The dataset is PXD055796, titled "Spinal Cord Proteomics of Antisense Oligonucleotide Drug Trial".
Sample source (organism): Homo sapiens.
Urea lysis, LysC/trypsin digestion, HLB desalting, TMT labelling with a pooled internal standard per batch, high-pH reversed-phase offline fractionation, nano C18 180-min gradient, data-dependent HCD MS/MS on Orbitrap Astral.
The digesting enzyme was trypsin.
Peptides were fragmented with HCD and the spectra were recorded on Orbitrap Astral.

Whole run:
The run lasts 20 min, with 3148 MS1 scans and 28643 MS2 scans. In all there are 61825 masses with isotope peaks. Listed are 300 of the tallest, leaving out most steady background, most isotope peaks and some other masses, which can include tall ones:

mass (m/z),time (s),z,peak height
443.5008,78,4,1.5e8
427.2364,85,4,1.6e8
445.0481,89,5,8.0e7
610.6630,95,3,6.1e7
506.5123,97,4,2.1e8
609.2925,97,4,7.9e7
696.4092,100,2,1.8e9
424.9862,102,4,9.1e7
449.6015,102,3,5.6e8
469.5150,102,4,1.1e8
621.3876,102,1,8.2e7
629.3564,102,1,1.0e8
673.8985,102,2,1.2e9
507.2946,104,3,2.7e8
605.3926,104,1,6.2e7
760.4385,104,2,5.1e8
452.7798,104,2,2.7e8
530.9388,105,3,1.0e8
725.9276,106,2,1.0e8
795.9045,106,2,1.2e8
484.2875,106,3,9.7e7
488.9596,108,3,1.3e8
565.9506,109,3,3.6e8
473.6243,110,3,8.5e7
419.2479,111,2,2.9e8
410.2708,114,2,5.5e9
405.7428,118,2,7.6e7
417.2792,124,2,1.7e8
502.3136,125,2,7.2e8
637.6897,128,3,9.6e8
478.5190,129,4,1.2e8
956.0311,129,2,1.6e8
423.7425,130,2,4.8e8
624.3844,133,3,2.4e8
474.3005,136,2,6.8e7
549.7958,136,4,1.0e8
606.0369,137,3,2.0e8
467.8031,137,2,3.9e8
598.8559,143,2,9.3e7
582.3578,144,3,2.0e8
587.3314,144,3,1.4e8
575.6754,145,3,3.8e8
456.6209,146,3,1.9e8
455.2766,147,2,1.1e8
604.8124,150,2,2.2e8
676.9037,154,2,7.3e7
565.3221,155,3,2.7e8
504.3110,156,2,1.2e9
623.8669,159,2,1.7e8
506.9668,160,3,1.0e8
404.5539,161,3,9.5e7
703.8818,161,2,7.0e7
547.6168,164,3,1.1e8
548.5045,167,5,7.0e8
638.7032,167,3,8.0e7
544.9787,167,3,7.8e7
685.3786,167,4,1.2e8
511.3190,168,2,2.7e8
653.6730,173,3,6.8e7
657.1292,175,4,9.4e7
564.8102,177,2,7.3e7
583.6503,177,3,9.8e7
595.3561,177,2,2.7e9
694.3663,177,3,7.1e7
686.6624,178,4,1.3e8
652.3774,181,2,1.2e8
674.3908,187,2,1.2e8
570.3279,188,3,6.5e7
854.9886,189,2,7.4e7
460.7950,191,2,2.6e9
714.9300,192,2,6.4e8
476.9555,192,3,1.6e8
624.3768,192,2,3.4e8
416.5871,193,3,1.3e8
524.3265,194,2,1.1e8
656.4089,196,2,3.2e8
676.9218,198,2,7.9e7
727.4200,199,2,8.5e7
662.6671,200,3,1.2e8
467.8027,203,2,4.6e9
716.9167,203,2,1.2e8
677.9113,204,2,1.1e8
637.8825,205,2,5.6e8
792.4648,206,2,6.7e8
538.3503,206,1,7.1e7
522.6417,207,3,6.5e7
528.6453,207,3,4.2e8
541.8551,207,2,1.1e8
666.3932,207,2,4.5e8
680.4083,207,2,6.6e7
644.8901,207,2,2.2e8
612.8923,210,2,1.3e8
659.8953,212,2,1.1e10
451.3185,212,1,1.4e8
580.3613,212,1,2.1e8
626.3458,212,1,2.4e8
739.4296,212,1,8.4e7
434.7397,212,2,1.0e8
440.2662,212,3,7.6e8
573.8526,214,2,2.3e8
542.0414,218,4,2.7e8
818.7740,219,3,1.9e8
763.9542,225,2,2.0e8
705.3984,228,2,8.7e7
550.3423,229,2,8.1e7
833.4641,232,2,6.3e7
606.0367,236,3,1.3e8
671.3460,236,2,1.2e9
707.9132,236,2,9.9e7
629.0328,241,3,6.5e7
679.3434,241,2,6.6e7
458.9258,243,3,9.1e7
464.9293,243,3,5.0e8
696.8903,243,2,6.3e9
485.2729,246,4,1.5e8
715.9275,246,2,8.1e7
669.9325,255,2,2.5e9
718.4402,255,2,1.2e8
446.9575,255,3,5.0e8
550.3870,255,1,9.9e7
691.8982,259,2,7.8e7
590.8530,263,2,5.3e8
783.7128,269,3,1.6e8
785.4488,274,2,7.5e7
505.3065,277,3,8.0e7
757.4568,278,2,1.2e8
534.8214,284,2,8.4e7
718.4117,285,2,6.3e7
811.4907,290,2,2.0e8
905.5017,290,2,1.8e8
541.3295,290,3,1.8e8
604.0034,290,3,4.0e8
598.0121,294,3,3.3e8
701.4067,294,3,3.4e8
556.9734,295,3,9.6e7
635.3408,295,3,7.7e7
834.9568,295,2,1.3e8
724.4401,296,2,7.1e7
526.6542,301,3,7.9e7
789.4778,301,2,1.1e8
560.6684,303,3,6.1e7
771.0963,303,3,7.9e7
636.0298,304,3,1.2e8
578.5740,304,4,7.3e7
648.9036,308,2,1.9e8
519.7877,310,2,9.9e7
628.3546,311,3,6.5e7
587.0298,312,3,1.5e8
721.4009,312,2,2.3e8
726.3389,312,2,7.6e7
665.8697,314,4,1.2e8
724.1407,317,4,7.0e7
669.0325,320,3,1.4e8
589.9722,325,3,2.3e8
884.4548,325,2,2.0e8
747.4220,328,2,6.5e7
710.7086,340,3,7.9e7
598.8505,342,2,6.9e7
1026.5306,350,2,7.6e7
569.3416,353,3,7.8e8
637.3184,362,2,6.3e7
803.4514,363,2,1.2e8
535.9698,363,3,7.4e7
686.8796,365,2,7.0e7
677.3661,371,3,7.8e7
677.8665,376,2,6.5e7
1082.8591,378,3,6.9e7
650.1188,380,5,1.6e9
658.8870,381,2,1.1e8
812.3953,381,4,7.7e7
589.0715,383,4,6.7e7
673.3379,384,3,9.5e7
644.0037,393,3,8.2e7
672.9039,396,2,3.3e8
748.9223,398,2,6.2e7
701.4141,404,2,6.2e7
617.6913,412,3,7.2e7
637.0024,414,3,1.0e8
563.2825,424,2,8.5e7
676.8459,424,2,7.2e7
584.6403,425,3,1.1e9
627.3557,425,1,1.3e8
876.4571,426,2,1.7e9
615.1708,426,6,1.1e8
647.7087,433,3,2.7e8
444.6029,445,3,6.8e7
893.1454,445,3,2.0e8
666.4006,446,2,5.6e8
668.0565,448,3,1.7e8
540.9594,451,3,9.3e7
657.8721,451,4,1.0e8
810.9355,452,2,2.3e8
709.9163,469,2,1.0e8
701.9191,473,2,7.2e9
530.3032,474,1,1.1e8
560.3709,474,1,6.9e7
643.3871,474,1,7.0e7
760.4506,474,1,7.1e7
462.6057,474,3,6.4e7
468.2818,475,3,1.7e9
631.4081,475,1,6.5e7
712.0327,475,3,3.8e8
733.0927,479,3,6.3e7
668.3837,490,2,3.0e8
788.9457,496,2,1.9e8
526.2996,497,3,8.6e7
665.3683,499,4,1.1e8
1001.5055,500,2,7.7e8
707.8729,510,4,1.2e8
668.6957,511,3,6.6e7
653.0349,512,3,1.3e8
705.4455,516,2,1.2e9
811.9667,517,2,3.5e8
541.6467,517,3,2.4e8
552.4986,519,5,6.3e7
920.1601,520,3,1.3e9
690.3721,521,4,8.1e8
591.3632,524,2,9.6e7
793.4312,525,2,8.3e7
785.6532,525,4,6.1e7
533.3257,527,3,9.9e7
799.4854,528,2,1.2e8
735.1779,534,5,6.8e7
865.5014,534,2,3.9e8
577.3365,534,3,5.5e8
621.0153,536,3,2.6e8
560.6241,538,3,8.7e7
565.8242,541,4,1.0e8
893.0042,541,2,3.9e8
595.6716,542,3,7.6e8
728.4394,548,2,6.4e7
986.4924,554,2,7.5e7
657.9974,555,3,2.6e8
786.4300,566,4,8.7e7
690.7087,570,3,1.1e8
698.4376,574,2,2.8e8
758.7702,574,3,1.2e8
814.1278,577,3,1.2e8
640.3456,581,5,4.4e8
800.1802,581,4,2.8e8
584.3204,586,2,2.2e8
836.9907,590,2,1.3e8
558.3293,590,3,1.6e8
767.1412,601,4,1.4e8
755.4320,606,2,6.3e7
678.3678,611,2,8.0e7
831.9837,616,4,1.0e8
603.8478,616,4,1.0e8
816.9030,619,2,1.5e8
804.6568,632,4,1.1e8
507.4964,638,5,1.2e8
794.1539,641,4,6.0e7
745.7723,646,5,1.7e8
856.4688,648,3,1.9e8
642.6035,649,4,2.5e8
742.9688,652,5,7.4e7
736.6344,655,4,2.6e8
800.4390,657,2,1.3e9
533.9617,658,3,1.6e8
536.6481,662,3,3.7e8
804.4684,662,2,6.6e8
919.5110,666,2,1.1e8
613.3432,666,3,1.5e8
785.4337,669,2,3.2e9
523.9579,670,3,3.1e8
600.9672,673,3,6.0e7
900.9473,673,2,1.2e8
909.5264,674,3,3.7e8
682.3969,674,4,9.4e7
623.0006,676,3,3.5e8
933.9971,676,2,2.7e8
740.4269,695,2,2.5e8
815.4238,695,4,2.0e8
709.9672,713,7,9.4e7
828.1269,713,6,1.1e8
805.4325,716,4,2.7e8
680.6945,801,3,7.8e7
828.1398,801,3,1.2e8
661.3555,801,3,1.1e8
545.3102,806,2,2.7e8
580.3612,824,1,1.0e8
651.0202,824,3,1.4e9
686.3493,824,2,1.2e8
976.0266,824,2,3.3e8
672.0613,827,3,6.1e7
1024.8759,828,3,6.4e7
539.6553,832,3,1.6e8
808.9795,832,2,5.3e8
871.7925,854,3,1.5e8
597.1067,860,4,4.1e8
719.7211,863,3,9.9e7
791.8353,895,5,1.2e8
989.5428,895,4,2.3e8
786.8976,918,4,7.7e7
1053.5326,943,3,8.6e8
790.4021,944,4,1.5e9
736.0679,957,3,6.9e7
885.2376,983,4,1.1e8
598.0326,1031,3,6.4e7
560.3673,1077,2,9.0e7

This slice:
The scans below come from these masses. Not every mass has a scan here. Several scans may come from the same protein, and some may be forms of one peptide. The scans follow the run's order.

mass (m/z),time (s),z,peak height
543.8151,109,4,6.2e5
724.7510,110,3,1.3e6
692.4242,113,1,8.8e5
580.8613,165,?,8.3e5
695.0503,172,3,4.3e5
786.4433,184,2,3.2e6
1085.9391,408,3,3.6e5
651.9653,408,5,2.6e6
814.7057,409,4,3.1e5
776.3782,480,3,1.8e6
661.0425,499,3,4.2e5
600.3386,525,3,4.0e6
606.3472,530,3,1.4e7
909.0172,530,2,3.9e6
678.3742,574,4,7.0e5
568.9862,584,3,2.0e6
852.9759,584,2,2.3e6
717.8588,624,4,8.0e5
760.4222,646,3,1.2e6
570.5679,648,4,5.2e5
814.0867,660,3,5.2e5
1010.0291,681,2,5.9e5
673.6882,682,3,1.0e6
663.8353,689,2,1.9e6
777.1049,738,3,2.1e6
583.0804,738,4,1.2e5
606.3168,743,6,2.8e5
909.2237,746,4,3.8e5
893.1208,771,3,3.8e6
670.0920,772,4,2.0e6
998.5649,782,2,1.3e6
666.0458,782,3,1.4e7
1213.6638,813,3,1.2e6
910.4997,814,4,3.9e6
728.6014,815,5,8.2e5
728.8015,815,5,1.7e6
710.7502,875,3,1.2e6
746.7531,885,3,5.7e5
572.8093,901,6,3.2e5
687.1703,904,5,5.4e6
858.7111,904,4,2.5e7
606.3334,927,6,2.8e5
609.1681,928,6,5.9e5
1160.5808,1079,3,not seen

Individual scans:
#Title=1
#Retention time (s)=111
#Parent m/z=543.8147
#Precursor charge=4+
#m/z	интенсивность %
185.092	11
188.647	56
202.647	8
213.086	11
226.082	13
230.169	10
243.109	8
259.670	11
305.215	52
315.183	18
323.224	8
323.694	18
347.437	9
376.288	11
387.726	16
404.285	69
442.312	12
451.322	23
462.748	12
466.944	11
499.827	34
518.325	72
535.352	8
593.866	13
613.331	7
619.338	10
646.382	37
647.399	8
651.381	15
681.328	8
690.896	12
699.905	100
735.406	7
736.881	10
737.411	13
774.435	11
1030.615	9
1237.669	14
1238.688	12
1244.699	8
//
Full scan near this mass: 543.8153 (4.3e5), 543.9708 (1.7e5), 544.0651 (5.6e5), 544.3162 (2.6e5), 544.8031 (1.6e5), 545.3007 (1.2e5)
Fragment ions:
699.905: y7^2+
518.325: b2
404.285: b1
305.215: whole tag
646.382: b3
499.827: y3^2+
451.322: y1
651.381: y6^2+
593.866: y5^2+
690.896: y7-H2O^2+
442.312: y2^2+
466.944: y7^3+
213.086: int(PN(deam))
376.288: a1
774.435: b4
185.092: int(PN(deam)-CO)
243.109: int(NQ)
Peptide: (tmtpro)-VNQQPN(deam)TSDK(tmtpro)K(tmtpro) [0.99]

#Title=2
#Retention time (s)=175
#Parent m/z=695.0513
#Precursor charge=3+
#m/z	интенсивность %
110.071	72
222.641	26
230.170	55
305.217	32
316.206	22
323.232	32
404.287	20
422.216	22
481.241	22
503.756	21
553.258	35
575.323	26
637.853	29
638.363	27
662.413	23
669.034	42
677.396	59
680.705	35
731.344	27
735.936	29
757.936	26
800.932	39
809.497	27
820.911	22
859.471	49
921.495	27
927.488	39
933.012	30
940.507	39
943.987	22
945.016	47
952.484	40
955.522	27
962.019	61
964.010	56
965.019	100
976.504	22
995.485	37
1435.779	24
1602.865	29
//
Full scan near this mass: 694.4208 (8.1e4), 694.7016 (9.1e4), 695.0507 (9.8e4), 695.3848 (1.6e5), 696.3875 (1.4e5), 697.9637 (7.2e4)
Fragment ions:
110.071: immonium H
995.485: y8
305.217: whole tag
757.936: b11^2+
404.287: b1
Peptide: (tmtpro)-VQVAVMRPEVTHQER [0.60]

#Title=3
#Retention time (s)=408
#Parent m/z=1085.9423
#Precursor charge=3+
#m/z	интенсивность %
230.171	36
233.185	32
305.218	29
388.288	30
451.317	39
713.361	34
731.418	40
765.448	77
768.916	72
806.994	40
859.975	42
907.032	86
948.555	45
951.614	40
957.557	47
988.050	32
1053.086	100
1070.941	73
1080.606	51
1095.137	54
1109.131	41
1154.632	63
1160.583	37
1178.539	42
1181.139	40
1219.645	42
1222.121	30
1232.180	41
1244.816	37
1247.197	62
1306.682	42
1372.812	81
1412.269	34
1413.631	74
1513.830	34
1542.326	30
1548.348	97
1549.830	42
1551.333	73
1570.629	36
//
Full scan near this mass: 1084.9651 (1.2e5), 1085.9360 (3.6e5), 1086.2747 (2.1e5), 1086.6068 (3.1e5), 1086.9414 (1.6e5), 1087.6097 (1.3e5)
Fragment ions:
1053.086: b10^2+
907.032: b8^2+
765.448: y4
1181.139: b12-NH3^2+
806.994: b6^2+
951.614: b3
451.317: y1
713.361: y9-H2O^2+
Peptide: (tmtpro)-K(tmtpro)VDK(tmtpro)NDEAEYIC(cam)IAENK(tmtpro) [0.90]

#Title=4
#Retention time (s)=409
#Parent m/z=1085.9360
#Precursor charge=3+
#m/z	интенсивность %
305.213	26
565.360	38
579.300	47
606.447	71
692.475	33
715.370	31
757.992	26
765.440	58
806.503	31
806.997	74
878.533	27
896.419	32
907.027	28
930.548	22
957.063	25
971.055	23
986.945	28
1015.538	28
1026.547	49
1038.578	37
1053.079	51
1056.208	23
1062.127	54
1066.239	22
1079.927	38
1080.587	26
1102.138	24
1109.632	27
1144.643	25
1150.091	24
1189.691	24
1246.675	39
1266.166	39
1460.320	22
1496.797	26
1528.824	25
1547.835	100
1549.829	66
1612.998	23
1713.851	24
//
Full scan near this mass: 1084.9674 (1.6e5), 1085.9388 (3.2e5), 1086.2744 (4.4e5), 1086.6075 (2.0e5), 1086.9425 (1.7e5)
The same precursor as scan 3 and at about the same time. Recurring here: scan 3's b6^2+, b8^2+, b10^2+ and y4.
Fragment ions:
806.997: b6^2+
765.440: y4
1053.079: b10^2+
565.360: y2
1079.927: parent-H2O^3+
907.027: b8^2+
1109.632: b11^2+
878.533: y5
305.213: whole tag
1496.797: y10-H2O
1612.998: b6
Peptide: (tmtpro)-K(tmtpro)VDK(tmtpro)NDEAEYIC(cam)IAENK(tmtpro) [0.90]

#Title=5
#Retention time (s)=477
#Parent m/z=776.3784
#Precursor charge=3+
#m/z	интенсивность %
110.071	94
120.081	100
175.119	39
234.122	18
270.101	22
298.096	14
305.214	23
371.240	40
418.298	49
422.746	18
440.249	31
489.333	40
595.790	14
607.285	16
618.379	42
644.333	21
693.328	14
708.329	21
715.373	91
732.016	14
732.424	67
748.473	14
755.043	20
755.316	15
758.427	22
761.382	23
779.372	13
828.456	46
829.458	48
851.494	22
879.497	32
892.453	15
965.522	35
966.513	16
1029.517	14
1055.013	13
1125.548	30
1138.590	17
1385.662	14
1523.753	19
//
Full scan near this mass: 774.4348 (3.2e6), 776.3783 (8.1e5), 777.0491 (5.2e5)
Fragment ions:
120.081: immonium F
110.071: immonium H
715.373: y7-CH4SO
732.424: b4
418.298: b1
829.458: y8-CH4SO isotope
828.456: y8-CH4SO
618.379: b3
489.333: b2
371.240: y3-CH4SO
175.119: y1
965.522: y9-CH4SO
879.497: b5
1125.548: y10-CH4SO
305.214: whole tag
851.494: a5
270.101: int(C(cam)H-CO)
644.333: y6-CH4SO
708.329: y6
755.043: parent-CH4SO^3+
1138.590: b7
607.285: y5
892.453: y8
1029.517: y9
298.096: int(C(cam)H)
779.372: y7
Peptide: (tmtpro)-LAENFC(cam)VC(cam)HLATGDM(ox)LR [0.99]

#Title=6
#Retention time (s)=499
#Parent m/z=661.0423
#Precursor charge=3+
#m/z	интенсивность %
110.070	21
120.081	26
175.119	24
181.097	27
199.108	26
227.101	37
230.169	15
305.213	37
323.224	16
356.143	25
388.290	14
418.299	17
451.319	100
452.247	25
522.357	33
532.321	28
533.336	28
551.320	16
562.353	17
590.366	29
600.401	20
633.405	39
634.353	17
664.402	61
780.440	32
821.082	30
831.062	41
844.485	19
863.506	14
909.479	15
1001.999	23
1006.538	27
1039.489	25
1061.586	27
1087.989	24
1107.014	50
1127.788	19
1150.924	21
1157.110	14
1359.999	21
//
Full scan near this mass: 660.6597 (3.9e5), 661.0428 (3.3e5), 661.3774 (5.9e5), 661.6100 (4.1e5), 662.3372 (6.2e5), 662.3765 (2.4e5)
Fragment ions:
451.319: y1
664.402: b3
305.213: whole tag
522.357: y2
780.440: y4
1006.538: y6
452.247: b1
356.143: int(PEE)
600.401: b3-CH4SO
844.485: b5-H2O
551.320: b2
909.479: y5
Peptide: (tmtpro)-M(ox)VLPTIPEEEAK(tmtpro) [0.99]

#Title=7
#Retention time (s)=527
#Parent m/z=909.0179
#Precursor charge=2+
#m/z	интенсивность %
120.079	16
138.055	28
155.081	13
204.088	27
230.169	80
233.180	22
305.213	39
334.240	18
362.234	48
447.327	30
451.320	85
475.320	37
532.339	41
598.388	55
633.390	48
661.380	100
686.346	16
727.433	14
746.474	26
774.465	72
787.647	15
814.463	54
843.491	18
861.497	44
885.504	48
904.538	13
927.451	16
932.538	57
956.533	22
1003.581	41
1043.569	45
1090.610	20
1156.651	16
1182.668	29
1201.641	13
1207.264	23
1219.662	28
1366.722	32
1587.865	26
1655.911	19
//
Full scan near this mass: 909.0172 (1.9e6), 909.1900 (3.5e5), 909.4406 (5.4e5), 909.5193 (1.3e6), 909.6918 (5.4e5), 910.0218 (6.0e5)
Fragment ions:
661.380: b4
451.320: y1
774.465: b5
932.538: b7
598.388: y2
814.463: y4
885.504: y5
362.234: b1
633.390: a4
1043.569: y7
861.497: b6
532.339: b3
1003.581: b8
305.213: whole tag
475.320: b2
1366.722: b11
447.327: a2
1219.662: b10
746.474: a5
956.533: y6
1090.610: b9
843.491: b6-H2O
334.240: a1
120.079: immonium F
1156.651: y8
727.433: y3
904.538: a7
1201.641: b10-H2O
Peptide: (tmtpro)-GLGEISAASEFK(tmtpro) [0.99]

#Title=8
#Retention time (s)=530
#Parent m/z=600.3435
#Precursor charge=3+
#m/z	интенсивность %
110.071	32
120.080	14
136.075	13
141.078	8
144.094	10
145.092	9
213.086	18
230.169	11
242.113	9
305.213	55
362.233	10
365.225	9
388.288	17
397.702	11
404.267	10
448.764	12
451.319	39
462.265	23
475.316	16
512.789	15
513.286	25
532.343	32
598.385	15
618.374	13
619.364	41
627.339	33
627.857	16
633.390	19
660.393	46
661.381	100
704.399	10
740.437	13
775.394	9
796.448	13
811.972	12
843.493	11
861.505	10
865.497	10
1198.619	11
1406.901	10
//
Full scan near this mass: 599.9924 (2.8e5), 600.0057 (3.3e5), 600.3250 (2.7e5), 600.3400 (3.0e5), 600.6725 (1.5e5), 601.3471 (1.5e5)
Relative to scan 7, this peptide measures about 18.01 Da lighter. Shared peaks include scan 7's b1, b2, b3, b4, b6, y1 and y2. Shifted by that mass: that scan's y4 to 796.448.
Fragment ions:
661.381: b4
305.213: whole tag
451.319: y1
532.343: b3
513.286: y7^2+
633.390: a4
475.316: b2
598.385: y2
120.080: immonium F
796.448: y4
843.493: b6-H2O
362.233: b1
861.505: b6
Peptide: (tmtpro)-GLGEISAAS(-h2o)EFK(tmtpro) [0.55]; (tmtpro)-GLGEISAASE(-h2o)FK(tmtpro) [0.35]
Positional isomers that this scan does not fully resolve.

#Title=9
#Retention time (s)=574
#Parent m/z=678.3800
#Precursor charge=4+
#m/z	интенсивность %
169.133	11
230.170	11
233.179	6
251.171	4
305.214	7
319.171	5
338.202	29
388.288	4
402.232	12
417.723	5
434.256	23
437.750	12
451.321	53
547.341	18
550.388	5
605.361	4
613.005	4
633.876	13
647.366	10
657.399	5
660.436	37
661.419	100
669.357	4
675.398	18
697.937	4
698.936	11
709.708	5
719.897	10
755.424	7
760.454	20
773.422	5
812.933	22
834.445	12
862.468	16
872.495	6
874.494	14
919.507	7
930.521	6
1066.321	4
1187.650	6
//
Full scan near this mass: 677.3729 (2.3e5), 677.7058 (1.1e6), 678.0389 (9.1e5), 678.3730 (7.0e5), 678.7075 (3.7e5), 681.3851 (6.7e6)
Fragment ions:
434.256: b1
812.933: y13^2+
675.398: b3
547.341: b2
862.468: y14^2+
874.494: b5
633.876: y9^2+
834.445: y8
719.897: y11^2+
305.214: whole tag
755.424: y12^2+
1187.650: b17-H2O^2+
930.521: b12-NH3^2+
319.171: y3
417.723: y8^2+
613.005: y15^3+
605.361: int(GDK(tmtpro))
Peptide: (tmtpro)-EIQQALVDAGDK(tmtpro)PATFVGSR [0.99]

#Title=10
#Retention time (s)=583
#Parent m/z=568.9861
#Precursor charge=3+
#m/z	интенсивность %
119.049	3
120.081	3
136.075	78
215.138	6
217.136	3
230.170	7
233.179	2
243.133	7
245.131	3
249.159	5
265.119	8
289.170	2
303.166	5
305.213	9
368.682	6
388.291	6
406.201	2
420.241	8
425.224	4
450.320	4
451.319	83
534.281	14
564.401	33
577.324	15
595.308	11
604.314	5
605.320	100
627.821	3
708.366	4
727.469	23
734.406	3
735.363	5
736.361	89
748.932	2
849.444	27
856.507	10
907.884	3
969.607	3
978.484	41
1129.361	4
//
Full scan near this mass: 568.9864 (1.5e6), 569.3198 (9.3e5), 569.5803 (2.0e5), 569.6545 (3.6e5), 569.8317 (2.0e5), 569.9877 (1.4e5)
Fragment ions:
605.320: b3
736.361: b4
451.319: y1
136.075: immonium Y
978.484: b6
564.401: y2
849.444: b5
727.469: y3
577.324: a3
534.281: b2
856.507: y4
305.213: whole tag
420.241: b1
243.133: int(LE)
215.138: int(LE-CO)
708.366: a4
217.136: int(ML-CO)
245.131: int(ML)
Peptide: (tmtpro)-DNAMLEYLK(tmtpro) [0.99]

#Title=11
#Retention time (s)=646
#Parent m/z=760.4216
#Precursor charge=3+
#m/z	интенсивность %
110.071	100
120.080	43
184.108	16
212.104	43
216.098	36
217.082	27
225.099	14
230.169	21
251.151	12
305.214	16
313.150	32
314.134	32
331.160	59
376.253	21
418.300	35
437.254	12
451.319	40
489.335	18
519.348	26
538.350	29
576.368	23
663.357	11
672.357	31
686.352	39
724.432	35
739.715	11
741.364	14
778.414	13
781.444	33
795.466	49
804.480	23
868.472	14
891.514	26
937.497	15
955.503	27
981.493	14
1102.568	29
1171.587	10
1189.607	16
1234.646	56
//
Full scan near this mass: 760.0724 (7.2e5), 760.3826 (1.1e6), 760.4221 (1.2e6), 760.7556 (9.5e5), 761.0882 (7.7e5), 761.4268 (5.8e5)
Fragment ions:
110.071: immonium H
1234.646: b9
795.466: y4
451.319: y1
686.352: b10^2+
724.432: y3
538.350: y2
891.514: b6
804.480: b5
576.368: b3
376.253: b1
489.335: b2
305.214: whole tag
778.414: b12^2+
251.151: int(HL)
Peptide: (tmtpro)-ALSIDSVEDHLAWSK(tmtpro) [0.99]

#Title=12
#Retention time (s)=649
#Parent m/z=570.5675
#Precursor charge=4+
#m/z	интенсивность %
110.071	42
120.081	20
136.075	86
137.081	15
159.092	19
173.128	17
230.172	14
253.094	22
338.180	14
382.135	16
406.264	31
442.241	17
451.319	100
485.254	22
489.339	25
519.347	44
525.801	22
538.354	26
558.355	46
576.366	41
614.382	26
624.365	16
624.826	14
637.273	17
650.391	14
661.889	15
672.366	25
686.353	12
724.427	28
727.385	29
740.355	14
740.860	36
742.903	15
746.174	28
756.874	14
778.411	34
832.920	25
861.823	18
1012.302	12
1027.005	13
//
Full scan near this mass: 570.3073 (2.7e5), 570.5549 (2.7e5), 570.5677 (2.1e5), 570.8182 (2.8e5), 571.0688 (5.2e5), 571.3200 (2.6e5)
The same neutral mass as scan 11, at another charge and at about the same time. Recurring here: scan 11's b2, b3, b10^2+, b12^2+, y1, y2 and y3.
Fragment ions:
451.319: y1
558.355: b3-H2O
110.071: immonium H
576.366: b3
778.411: b12^2+
724.427: y3
538.354: y2
489.339: b2
159.092: immonium W
382.135: int(EDH)
742.903: b11^2+
686.353: b10^2+
Peptide: (tmtpro)-ALSIDSVEDHLAWSK(tmtpro) [0.99]

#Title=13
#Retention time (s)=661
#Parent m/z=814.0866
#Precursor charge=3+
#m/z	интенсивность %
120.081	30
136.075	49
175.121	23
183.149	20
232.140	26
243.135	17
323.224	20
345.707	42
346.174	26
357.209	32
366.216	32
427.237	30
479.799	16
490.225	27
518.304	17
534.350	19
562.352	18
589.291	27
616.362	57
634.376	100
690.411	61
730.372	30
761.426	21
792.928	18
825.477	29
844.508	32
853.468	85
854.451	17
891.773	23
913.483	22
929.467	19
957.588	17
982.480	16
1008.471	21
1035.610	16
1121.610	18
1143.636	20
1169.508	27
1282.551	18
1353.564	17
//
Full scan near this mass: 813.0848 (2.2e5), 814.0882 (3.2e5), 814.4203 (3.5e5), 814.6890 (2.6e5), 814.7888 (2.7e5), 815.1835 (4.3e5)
Fragment ions:
634.376: b3
616.362: b3-H2O
136.075: immonium Y
844.508: b5
589.291: y5
490.225: y4
232.140: y2
175.121: y1
1008.471: y8
1282.551: y10
957.588: b6
Peptide: (tmtpro)-DLTPLILSNC(cam)QYQVEEGR with an M+1 precursor [0.99]

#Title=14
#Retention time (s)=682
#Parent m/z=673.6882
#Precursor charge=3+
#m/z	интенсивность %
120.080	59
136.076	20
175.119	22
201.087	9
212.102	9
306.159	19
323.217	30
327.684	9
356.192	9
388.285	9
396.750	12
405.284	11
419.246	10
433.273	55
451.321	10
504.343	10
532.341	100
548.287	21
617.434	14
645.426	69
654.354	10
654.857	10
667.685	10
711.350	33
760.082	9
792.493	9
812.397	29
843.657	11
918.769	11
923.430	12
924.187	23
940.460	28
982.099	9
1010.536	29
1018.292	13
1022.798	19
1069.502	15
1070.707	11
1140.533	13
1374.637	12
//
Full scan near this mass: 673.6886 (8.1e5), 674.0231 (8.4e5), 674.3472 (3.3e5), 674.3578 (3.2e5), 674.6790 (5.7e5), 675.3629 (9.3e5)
Fragment ions:
532.341: b2
645.426: b3
120.080: immonium F
433.273: b1
711.350: y5
812.397: y6
940.460: y7
175.119: y1
548.287: y4
136.076: immonium Y
306.159: y2
1069.502: y8
617.434: a3
1140.533: y9
1374.637: y11
923.430: y7-NH3
667.685: parent-H2O^3+
504.343: a2
419.246: y3
201.087: int(AE)
792.493: b4
Peptide: (tmtpro)-QVIFSAEQTYELMR [0.99]

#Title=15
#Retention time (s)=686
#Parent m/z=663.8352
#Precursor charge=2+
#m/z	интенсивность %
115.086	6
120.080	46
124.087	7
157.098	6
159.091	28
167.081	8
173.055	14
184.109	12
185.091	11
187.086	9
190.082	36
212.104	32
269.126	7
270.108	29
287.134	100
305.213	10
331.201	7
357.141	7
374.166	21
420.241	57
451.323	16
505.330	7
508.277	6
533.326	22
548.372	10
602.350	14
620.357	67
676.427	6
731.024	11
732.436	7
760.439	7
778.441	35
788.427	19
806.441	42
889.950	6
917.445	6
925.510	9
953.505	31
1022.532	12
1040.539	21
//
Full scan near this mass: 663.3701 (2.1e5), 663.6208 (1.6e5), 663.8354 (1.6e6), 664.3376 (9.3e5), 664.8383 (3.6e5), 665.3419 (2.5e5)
Fragment ions:
287.134: y3
620.357: b3
420.241: b1
120.080: immonium F
806.441: b4
190.082: y2
778.441: a4
212.104: int(PN)
953.505: b5
270.108: y3-NH3
159.091: immonium W
533.326: b2
374.166: y4
1040.539: b6
788.427: b4-H2O
173.055: y2-NH3
602.350: b3-H2O
1022.532: b6-H2O
184.109: int(PN-CO)
185.091: int(SP)
305.213: whole tag
925.510: a5
167.081: int(SP-H2O)
269.126: y3-H2O
505.330: a2
357.141: y4-NH3
157.098: int(SP-CO)
Peptide: (tmtpro)-DISWFSPNG [0.99]

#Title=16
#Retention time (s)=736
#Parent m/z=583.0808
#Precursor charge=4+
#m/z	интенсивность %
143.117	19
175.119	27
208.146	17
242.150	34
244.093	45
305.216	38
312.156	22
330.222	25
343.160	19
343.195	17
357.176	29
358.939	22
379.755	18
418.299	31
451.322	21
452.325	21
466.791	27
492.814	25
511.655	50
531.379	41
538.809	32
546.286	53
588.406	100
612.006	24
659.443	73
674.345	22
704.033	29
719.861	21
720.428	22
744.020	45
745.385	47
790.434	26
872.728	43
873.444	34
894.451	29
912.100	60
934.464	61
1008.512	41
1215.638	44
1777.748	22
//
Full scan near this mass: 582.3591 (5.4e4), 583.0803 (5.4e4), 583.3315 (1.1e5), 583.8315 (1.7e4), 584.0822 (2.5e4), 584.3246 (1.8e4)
Fragment ions:
588.406: b3
659.443: b4
546.286: y4
745.385: y6
1215.638: y10
531.379: b2
305.216: whole tag
242.150: int(IGA)
873.444: y7
418.299: b1
357.176: int(DQI)
175.119: y1
674.345: y5
343.160: int(VDQ)
Peptide: (tmtpro)-IIGAVDQIQLTQAQLEER [0.99]

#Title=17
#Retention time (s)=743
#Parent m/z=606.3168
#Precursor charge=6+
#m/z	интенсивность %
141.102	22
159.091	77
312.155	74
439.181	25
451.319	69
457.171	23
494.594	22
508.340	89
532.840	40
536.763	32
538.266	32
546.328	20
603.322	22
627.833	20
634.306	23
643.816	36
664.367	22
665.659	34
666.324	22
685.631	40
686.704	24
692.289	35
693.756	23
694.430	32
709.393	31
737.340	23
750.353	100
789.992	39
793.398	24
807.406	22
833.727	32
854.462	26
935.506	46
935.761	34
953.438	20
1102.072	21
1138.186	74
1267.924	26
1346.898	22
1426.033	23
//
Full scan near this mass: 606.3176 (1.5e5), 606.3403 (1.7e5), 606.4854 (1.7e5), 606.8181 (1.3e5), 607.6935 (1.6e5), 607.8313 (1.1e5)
Fragment ions:
750.353: b11-H2O^2+
508.340: y2
159.091: immonium W
312.155: int(PVD)
451.319: y1
536.763: b7^2+
694.430: y3
634.306: b9-H2O^2+
603.322: parent-NH3^6+
Peptide: (tmtpro)-ESGGHHYVNMTLPVDAVISVAPEETWGK(tmtpro) with an M+1 precursor [0.55]; (tmtpro)-ESGGHHYVN(deam)MTLPVDAVISVAPEETWGK(tmtpro) [0.05]
A deamidated peptide is hard to tell from a heavier isotope of the unmodified one.

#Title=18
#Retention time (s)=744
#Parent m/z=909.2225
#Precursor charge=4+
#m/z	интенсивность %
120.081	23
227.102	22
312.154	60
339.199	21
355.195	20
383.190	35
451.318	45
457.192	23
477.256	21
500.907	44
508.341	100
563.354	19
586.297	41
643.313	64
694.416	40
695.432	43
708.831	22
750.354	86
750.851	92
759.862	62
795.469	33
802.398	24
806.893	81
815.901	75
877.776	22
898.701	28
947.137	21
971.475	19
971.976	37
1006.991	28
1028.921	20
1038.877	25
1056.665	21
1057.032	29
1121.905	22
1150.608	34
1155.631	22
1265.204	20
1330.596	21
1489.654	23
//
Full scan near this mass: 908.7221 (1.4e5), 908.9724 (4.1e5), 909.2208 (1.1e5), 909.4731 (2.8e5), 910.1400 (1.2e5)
Fragment ions:
508.341: y2
750.851: b11-NH3^2+
750.354: b11-H2O^2+
806.893: b12-H2O^2+
815.901: b12^2+
643.313: b9^2+
312.154: int(PVD)
451.318: y1
586.297: b8^2+
694.416: y3
971.976: b15^2+ isotope
383.190: int(PVDA)
1150.608: y7
795.469: y4
1006.991: b16^2+
457.192: int(PEET)
708.831: b10^2+
227.102: int(PE)
339.199: y3-NH3^2+
355.195: int(SVAP)
971.475: b15^2+
Peptide: (tmtpro)-ESGGHHYVNMTLPVDAVISVAPEETWGK(tmtpro) with an M+2 precursor [0.90]

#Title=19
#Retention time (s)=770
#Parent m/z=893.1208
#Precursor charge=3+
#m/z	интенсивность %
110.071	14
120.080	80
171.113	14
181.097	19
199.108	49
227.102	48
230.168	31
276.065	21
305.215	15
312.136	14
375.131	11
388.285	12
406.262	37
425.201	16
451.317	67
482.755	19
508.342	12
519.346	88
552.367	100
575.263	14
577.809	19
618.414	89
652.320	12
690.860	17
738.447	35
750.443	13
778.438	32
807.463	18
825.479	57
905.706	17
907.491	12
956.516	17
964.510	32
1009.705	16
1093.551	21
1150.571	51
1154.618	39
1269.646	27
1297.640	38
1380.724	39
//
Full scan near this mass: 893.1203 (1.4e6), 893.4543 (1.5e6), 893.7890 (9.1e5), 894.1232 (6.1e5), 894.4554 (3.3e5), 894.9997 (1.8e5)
Fragment ions:
552.367: y2
618.414: b3
519.346: b2
120.080: immonium F
451.317: y1
825.479: y4
1150.571: b8
199.108: int(PT)
227.102: int(PE)
1154.618: y7
1380.724: y9
1297.640: b9
406.262: b1
738.447: y3
964.510: b6
778.438: b4
1269.646: a9
276.065: int(C(cam)D)
1093.551: b7
577.809: y7^2+
181.097: int(PT-H2O)
807.463: y4-H2O
956.516: y5
690.860: y9^2+
425.201: int(PEPT)
305.215: whole tag
171.113: int(PT-CO)
375.131: int(VC(cam)D)
Peptide: (tmtpro)-TLVC(cam)DAEGFPEPTMSWTK(tmtpro) [0.99]

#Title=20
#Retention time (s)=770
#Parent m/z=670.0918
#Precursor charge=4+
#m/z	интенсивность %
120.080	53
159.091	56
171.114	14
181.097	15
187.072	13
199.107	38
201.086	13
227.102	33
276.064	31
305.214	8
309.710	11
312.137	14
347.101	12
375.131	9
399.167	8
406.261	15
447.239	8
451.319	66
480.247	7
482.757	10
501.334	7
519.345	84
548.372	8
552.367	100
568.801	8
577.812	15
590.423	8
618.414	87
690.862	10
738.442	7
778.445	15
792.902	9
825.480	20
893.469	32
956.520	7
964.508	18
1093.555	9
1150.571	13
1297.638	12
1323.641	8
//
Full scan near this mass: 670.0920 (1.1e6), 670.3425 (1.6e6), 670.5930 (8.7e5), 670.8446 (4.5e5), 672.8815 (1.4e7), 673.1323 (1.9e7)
The same neutral mass as scan 19, in a different charge state and at about the same time. Recurring here: that scan's b9, y1, y2, y3, y4, y5, y7^2+ and y9^2+.
Fragment ions:
552.367: y2
618.414: b3
519.345: b2
451.319: y1
159.091: immonium W
120.080: immonium F
199.107: int(PT)
227.102: int(PE)
893.469: b5
276.064: int(C(cam)D)
825.480: y4
964.508: b6
778.445: b4
577.812: y7^2+
406.261: b1
181.097: int(PT-H2O)
171.114: int(PT-CO)
201.086: int(AE)
1150.571: b8
187.072: int(DA)
1297.638: b9
347.101: int(C(cam)DA)
690.862: y9^2+
375.131: int(VC(cam)D)
792.902: y11^2+
1093.555: b7
305.214: whole tag
590.423: a3
956.520: y5
738.442: y3
501.334: b2-H2O
Peptide: (tmtpro)-TLVC(cam)DAEGFPEPTMSWTK(tmtpro) [0.99]

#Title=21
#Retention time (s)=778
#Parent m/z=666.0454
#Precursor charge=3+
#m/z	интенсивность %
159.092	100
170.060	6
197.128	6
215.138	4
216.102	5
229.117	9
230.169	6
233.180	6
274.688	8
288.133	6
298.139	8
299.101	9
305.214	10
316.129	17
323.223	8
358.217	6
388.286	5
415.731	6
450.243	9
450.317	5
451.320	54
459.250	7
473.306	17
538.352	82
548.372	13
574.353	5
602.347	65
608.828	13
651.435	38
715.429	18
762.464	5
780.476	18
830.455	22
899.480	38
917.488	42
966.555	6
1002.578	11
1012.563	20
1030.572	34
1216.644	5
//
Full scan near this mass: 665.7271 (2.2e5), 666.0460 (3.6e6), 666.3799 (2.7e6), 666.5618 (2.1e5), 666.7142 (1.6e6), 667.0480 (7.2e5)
Fragment ions:
159.092: immonium W
538.352: y2
602.347: b3
451.320: y1
917.488: b6
899.480: b6-H2O
651.435: y3
1030.572: b7
830.455: b5
1012.563: b7-H2O
780.476: y4
715.429: b4
316.129: int(WE)
473.306: b2
1002.578: a7
305.214: whole tag
229.117: int(ID)
288.133: int(WE-CO)
966.555: y5
762.464: y4-H2O
1216.644: b8
574.353: a3
Peptide: (tmtpro)-PAEIDSLWEISK(tmtpro) [0.99]

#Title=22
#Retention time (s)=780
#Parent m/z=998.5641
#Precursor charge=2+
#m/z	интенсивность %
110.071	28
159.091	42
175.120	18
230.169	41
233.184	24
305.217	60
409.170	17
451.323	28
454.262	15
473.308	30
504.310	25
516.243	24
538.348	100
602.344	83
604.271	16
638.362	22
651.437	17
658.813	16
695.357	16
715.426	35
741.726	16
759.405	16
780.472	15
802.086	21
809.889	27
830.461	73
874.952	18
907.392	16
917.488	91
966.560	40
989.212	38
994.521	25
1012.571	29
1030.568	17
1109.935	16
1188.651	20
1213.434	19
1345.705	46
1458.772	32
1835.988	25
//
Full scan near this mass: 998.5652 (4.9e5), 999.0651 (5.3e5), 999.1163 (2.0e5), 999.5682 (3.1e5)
The same neutral mass as scan 21, at another charge and at about the same time. Recurring here: scan 21's b5, b6, b7, y1, y2, y3, y4 and y5.
Fragment ions:
538.348: y2
917.488: b6
602.344: b3
830.461: b5
1345.705: b9
159.091: immonium W
966.560: y5
715.426: b4
1458.772: b10
473.308: b2
1012.571: b7-H2O
451.323: y1
516.243: int(SLWE)
651.437: y3
1030.568: b7
780.472: y4
Peptide: (tmtpro)-PAEIDSLWEISK(tmtpro) [0.99]

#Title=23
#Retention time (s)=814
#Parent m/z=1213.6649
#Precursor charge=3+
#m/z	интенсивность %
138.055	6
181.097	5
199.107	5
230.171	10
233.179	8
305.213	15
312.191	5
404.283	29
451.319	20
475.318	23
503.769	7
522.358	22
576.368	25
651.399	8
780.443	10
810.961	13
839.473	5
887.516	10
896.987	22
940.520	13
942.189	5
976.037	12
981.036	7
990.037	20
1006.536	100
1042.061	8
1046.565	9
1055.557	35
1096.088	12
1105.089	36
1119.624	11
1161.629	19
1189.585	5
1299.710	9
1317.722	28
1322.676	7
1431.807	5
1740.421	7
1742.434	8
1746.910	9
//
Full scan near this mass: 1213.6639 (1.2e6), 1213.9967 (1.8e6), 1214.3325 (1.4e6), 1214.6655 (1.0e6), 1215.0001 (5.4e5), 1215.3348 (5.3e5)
Relative to scan 6, this peptide measures about 1657.87 Da heavier. Recurring here: that scan's y1, y2, y4 and y6.
Fragment ions:
1006.536: y6
1105.089: b15^2+
1055.557: b14^2+
404.283: b1
1317.722: y9
576.368: b3
475.318: b2
896.987: b11^2+
522.358: y2
990.037: b13^2+
451.319: y1
1161.629: b16^2+
305.213: whole tag
810.961: b9^2+
940.520: b12^2+
1096.088: b15-H2O^2+
1119.624: y7
887.516: b6
780.443: y4
1299.710: y9-H2O
1046.565: b14-H2O^2+
651.399: y3
503.769: y6^2+
981.036: b13-H2O^2+
839.473: b10^2+
312.191: int(LPT)
181.097: int(TP-H2O)
199.107: int(TP)
Peptide: (tmtpro)-VATPVDWK(tmtpro)DGDSVMVLPTIPEEEAK(tmtpro) [0.99]

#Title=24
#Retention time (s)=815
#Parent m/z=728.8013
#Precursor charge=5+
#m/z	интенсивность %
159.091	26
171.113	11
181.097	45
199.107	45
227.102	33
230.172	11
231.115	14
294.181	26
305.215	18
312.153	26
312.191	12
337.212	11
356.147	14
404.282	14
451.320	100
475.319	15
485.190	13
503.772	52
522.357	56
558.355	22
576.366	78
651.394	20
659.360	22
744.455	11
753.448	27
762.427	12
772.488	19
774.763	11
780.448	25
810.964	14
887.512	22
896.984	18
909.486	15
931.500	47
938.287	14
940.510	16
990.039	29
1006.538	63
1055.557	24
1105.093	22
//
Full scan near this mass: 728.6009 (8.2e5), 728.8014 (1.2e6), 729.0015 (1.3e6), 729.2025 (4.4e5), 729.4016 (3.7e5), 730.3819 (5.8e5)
Fragment ions:
451.320: y1
576.366: b3
1006.538: y6
522.357: y2
503.772: y6^2+
931.500: b12-H2O^2+
181.097: int(TP-H2O)
199.107: int(TP)
227.102: int(PE)
990.039: b13^2+
753.448: b8^2+
312.153: int(PVD)
294.181: int(LPT-H2O)
159.091: immonium W
780.448: y4
1055.557: b14^2+
1105.093: b15^2+
887.512: b6
659.360: y9^2+
558.355: b3-H2O
651.394: y3
772.488: b5
896.984: b11^2+
305.215: whole tag
940.510: b12^2+
909.486: y5
475.319: b2
356.147: int(PEE)
404.282: b1
231.115: int(VM)
810.964: b9^2+
485.190: int(PEEE)
312.191: int(LPT)
762.427: y4-H2O
744.455: b8-H2O^2+
171.113: int(TP-CO)
Peptide: (tmtpro)-VATPVDWK(tmtpro)DGDSVMVLPTIPEEEAK(tmtpro) with an M+1 precursor [0.99]

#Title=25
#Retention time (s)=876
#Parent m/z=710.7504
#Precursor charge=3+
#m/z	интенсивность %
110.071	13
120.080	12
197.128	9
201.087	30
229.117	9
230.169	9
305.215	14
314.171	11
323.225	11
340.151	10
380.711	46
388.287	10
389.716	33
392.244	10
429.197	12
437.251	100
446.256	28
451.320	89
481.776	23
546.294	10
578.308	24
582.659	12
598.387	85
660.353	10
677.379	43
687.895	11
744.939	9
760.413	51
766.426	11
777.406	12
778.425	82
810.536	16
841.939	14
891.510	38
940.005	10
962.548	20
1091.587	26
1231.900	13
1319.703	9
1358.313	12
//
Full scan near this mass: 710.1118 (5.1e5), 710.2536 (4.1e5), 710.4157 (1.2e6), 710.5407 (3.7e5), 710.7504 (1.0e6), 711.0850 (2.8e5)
Fragment ions:
451.320: y1
598.387: y2
778.425: b5
760.413: b5-H2O
677.379: b4
891.510: b6
201.087: int(AE)
1091.587: b8
578.308: b3
962.548: b7
810.536: y4
305.215: whole tag
120.080: immonium F
429.197: int(AEID)
314.171: int(LAE)
392.244: b1
1319.703: b10
229.117: int(EV)
Peptide: (tmtpro)-SGEVTLAEIDVIFK(tmtpro) with an M+1 precursor [0.99]

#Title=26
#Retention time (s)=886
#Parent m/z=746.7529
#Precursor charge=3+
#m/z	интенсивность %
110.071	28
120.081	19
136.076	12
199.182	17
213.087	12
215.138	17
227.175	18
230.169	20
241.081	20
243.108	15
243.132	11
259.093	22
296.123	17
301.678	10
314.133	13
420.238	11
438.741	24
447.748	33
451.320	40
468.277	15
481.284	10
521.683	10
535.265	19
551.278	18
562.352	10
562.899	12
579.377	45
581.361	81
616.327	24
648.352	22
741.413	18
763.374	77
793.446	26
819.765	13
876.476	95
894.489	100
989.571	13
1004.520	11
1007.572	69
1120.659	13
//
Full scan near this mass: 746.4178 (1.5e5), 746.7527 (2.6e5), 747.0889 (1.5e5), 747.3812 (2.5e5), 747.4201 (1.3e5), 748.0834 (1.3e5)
Fragment ions:
876.476: b5
763.374: b4
579.377: y2
451.320: y1
648.352: b3
535.265: b2
420.238: b1
1004.520: b6
562.352: y2-NH3
Peptide: (tmtpro)-DDIDLQNLIDSLQK(tmtpro) [0.99]

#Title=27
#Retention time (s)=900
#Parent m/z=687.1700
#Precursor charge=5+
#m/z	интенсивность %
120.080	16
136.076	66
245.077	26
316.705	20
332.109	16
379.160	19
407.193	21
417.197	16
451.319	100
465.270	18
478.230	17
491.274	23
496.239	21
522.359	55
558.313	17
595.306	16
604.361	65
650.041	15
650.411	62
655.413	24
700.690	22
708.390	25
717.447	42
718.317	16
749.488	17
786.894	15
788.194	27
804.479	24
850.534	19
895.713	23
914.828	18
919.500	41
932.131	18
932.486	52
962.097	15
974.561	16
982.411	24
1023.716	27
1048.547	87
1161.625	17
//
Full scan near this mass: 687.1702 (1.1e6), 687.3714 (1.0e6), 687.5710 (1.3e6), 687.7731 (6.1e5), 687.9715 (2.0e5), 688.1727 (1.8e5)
Fragment ions:
451.319: y1
1048.547: b7
136.076: immonium Y
604.361: b3
650.411: y3
522.359: y2
717.447: b4
919.500: b6
245.077: int(DE)
804.479: b5
491.274: b2
496.239: int(PPETA)
379.160: int(GSYA)
1161.625: b8
749.488: y4
332.109: int(SDE)
974.561: y16^2+
595.306: int(PPETAV)
Peptide: (tmtpro)-EGILSDEIYC(cam)PPETAVLLGSYAVQAK(tmtpro) [0.90]

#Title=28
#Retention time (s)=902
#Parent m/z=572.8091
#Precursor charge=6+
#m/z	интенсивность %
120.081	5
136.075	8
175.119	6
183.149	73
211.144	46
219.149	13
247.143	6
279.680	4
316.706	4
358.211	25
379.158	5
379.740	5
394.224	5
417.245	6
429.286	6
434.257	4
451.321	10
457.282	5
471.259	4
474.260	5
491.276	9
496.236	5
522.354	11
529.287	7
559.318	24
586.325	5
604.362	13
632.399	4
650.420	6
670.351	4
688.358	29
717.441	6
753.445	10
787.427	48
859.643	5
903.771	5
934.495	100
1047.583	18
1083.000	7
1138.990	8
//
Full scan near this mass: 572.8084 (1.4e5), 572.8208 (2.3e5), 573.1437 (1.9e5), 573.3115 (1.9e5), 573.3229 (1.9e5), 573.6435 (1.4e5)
Same neutral mass as scan 27, in a different charge state and at about the same time. The peaks in common include that scan's b2, b3, b4, y1, y2 and y3.
Fragment ions:
604.362: b3
522.354: y2
753.445: y12-H2O^2+
451.321: y1
491.276: b2
136.075: immonium Y
717.441: b4
650.420: y3
434.257: b1
Peptide: (tmtpro)-EGILSDEIYC(cam)PPETAVLLGSYAVQAK(tmtpro) [0.90]

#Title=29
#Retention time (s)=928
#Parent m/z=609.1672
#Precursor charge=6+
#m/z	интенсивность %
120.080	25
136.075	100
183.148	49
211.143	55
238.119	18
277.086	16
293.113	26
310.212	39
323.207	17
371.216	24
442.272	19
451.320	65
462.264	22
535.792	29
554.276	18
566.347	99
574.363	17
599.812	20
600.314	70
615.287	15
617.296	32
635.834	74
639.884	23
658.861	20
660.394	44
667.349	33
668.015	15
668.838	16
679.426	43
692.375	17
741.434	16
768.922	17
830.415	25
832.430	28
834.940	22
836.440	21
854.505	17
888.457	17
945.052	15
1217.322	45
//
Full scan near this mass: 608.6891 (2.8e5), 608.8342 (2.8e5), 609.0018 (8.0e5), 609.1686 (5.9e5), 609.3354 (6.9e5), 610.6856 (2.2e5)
Fragment ions:
136.075: immonium Y
566.347: y2
635.834: b9^2+
600.314: b8^2+
451.320: y1
211.143: int(LP)
183.148: int(LP-CO)
679.426: y3
310.212: int(PIV)
535.792: b7^2+
293.113: int(YE)
830.415: b12^2+
371.216: b4^2+
462.264: b6-H2O^2+
442.272: b1
854.505: b5
692.375: b10^2+
277.086: int(M(ox)E)
Peptide: (tmtpro)-HLEGLSEEAIM(ox)ELNLPTGIPIVYELDK(tmtpro) with an M+2 precursor [0.80]; (tmtpro)-HLEGLSEEAIM(ox)ELN(deam)LPTGIPIVYELDK(tmtpro) with an M+1 precursor [0.05]
A deamidated peptide is hard to tell from a heavier isotope of the unmodified one.

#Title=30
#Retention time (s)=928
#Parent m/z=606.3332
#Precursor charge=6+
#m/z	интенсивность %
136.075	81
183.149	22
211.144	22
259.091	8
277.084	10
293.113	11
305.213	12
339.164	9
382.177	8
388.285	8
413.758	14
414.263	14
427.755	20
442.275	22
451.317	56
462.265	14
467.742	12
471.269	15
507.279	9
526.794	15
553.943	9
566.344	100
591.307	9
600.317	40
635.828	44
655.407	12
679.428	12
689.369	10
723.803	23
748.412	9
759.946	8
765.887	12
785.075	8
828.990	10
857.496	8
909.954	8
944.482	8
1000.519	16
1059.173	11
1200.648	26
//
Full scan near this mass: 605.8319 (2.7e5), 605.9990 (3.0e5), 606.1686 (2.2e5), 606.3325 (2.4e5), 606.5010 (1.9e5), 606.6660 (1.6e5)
Fragment ions:
566.344: y2
136.075: immonium Y
451.317: y1
635.828: b9^2+
600.317: b8^2+
442.275: b1
183.149: int(LP-CO)
211.144: int(LP)
427.755: b5^2+
471.269: b6^2+
462.265: b6-H2O^2+
679.428: y3
305.213: whole tag
293.113: int(YE)
591.307: b8-H2O^2+
259.091: int(EE)
Peptide: (tmtpro)-HLEGLSEEAIMELN(deam)LPTGIPIVYELDK(tmtpro) [0.65]; (tmtpro)-HLEGLSEEAIMELNLPTGIPIVYELDK(tmtpro) with an M+1 precursor [0.25]
A deamidated peptide is hard to tell from a heavier isotope of the unmodified one.

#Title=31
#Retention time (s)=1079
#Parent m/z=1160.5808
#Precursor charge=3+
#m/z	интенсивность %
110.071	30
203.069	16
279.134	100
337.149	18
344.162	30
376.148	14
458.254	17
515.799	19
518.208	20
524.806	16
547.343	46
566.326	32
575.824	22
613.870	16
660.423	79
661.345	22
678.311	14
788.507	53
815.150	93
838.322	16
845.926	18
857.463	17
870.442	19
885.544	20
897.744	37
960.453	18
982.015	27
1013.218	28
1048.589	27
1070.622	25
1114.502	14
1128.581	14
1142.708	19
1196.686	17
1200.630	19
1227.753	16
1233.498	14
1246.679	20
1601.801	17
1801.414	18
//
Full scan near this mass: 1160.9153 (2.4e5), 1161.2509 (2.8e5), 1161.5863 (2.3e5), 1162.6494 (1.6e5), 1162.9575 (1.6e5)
Fragment ions:
279.134: y2
660.423: b3
547.343: b2
1048.589: b6
885.544: b5
1246.679: y11-H2O
Peptide: (tmtpro)-LELPQYTSSDSDVESPYTLIDSLVLMPY [0.60]

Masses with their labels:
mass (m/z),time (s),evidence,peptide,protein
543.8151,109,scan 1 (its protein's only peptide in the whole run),(tmtpro)-VNQQPN(deam)TSDK(tmtpro)K(tmtpro),USP14 (rests on one peptide)
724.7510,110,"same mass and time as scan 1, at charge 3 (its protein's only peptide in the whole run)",(tmtpro)-VNQQPN(deam)TSDK(tmtpro)K(tmtpro),USP14 (rests on one peptide)
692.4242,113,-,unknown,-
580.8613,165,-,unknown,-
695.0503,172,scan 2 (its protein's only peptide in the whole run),(tmtpro)-VQVAVMRPEVTHQER (uncertain),"SEMA4D, if the peptide is right (rests on one peptide)"
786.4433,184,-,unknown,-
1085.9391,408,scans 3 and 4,(tmtpro)-K(tmtpro)VDK(tmtpro)NDEAEYIC(cam)IAENK(tmtpro),NCAM1
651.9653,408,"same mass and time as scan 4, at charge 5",(tmtpro)-K(tmtpro)VDK(tmtpro)NDEAEYIC(cam)IAENK(tmtpro),NCAM1
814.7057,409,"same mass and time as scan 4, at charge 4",(tmtpro)-K(tmtpro)VDK(tmtpro)NDEAEYIC(cam)IAENK(tmtpro),NCAM1
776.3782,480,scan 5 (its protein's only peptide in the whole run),(tmtpro)-LAENFC(cam)VC(cam)HLATGDM(ox)LR,AK2 (rests on one peptide)
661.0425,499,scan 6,(tmtpro)-M(ox)VLPTIPEEEAK(tmtpro),PRDX6
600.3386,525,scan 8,(tmtpro)-GLGEISAAS(-h2o)EFK(tmtpro) (site uncertain),NCAM1
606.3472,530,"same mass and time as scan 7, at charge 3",(tmtpro)-GLGEISAASEFK(tmtpro),NCAM1
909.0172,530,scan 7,(tmtpro)-GLGEISAASEFK(tmtpro),NCAM1
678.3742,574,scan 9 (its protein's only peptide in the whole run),(tmtpro)-EIQQALVDAGDK(tmtpro)PATFVGSR,UFSP2 (rests on one peptide)
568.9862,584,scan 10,(tmtpro)-DNAMLEYLK(tmtpro),EZR
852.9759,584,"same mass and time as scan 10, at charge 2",(tmtpro)-DNAMLEYLK(tmtpro),EZR
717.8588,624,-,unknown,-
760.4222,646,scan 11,(tmtpro)-ALSIDSVEDHLAWSK(tmtpro),PRDX6
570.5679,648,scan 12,(tmtpro)-ALSIDSVEDHLAWSK(tmtpro),PRDX6
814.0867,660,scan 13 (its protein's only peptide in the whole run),(tmtpro)-DLTPLILSNC(cam)QYQVEEGR with an M+1 precursor,RNF213 (rests on one peptide)
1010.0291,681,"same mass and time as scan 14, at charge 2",(tmtpro)-QVIFSAEQTYELMR,NUP85
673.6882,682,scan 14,(tmtpro)-QVIFSAEQTYELMR,NUP85
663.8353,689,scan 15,(tmtpro)-DISWFSPNG,NCAM1
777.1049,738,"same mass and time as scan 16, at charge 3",(tmtpro)-IIGAVDQIQLTQAQLEER,CAVIN1
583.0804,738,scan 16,(tmtpro)-IIGAVDQIQLTQAQLEER,CAVIN1
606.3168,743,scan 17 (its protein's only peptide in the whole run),(tmtpro)-ESGGHHYVNMTLPVDAVISVAPEETWGK(tmtpro) with an M+1 precursor (uncertain),"UFSP2, if the peptide is right (rests on one peptide)"
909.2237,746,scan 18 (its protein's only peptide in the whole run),(tmtpro)-ESGGHHYVNMTLPVDAVISVAPEETWGK(tmtpro) with an M+2 precursor,UFSP2 (rests on one peptide)
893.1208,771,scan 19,(tmtpro)-TLVC(cam)DAEGFPEPTMSWTK(tmtpro),NCAM1
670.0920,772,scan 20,(tmtpro)-TLVC(cam)DAEGFPEPTMSWTK(tmtpro),NCAM1
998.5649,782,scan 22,(tmtpro)-PAEIDSLWEISK(tmtpro),NDUFV1
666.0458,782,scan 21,(tmtpro)-PAEIDSLWEISK(tmtpro),NDUFV1
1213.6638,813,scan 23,(tmtpro)-VATPVDWK(tmtpro)DGDSVMVLPTIPEEEAK(tmtpro),PRDX6
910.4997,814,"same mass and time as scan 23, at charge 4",(tmtpro)-VATPVDWK(tmtpro)DGDSVMVLPTIPEEEAK(tmtpro),PRDX6
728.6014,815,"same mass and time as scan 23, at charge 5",(tmtpro)-VATPVDWK(tmtpro)DGDSVMVLPTIPEEEAK(tmtpro),PRDX6
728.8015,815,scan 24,(tmtpro)-VATPVDWK(tmtpro)DGDSVMVLPTIPEEEAK(tmtpro) with an M+1 precursor,PRDX6
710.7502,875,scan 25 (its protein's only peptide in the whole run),(tmtpro)-SGEVTLAEIDVIFK(tmtpro) with an M+1 precursor,RNF213 (rests on one peptide)
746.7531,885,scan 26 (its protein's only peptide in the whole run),(tmtpro)-DDIDLQNLIDSLQK(tmtpro),TSPAN14 (rests on one peptide)
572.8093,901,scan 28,(tmtpro)-EGILSDEIYC(cam)PPETAVLLGSYAVQAK(tmtpro),EZR
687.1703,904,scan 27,(tmtpro)-EGILSDEIYC(cam)PPETAVLLGSYAVQAK(tmtpro),EZR
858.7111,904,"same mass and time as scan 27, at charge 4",(tmtpro)-EGILSDEIYC(cam)PPETAVLLGSYAVQAK(tmtpro),EZR
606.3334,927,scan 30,(tmtpro)-HLEGLSEEAIMELN(deam)LPTGIPIVYELDK(tmtpro) (uncertain),PGAM1
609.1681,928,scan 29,(tmtpro)-HLEGLSEEAIM(ox)ELNLPTGIPIVYELDK(tmtpro) with an M+2 precursor (uncertain),PGAM1
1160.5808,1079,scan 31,(tmtpro)-LELPQYTSSDSDVESPYTLIDSLVLMPY (uncertain),"LAMB1, if the peptide is right"

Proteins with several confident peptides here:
- Scans 3, 4, 7, 8, 15, 19 and 20: 4 peptides of Neural cell adhesion molecule 1 (NCAM1, P13591). These scans cover residues 51-59, 232-249, 276-292 and 593-604 of its 858 residues.
- Scans 6, 11, 12, 23 and 24: 3 peptides of Peroxiredoxin-6 (PRDX6, P30041). These scans cover residues 70-84 and 175-199 of its 224 residues.
- Scans 9 and 18: 2 peptides of Ufm1-specific protease 2 (UFSP2, Q9NUQ7). These scans cover residues 137-164 and 329-348 of its 469 residues. Scan 17 may belong here too.
- Scans 10, 27 and 28: 2 peptides of Ezrin (EZR, P15311). These scans cover residues 108-133 and 185-193 of its 586 residues.
- Scans 13 and 25: 2 peptides of E3 ubiquitin-protein ligase RNF213 (RNF213, Q63HN8). These scans cover residues 1295-1308 and 4928-4945 of its 5207 residues.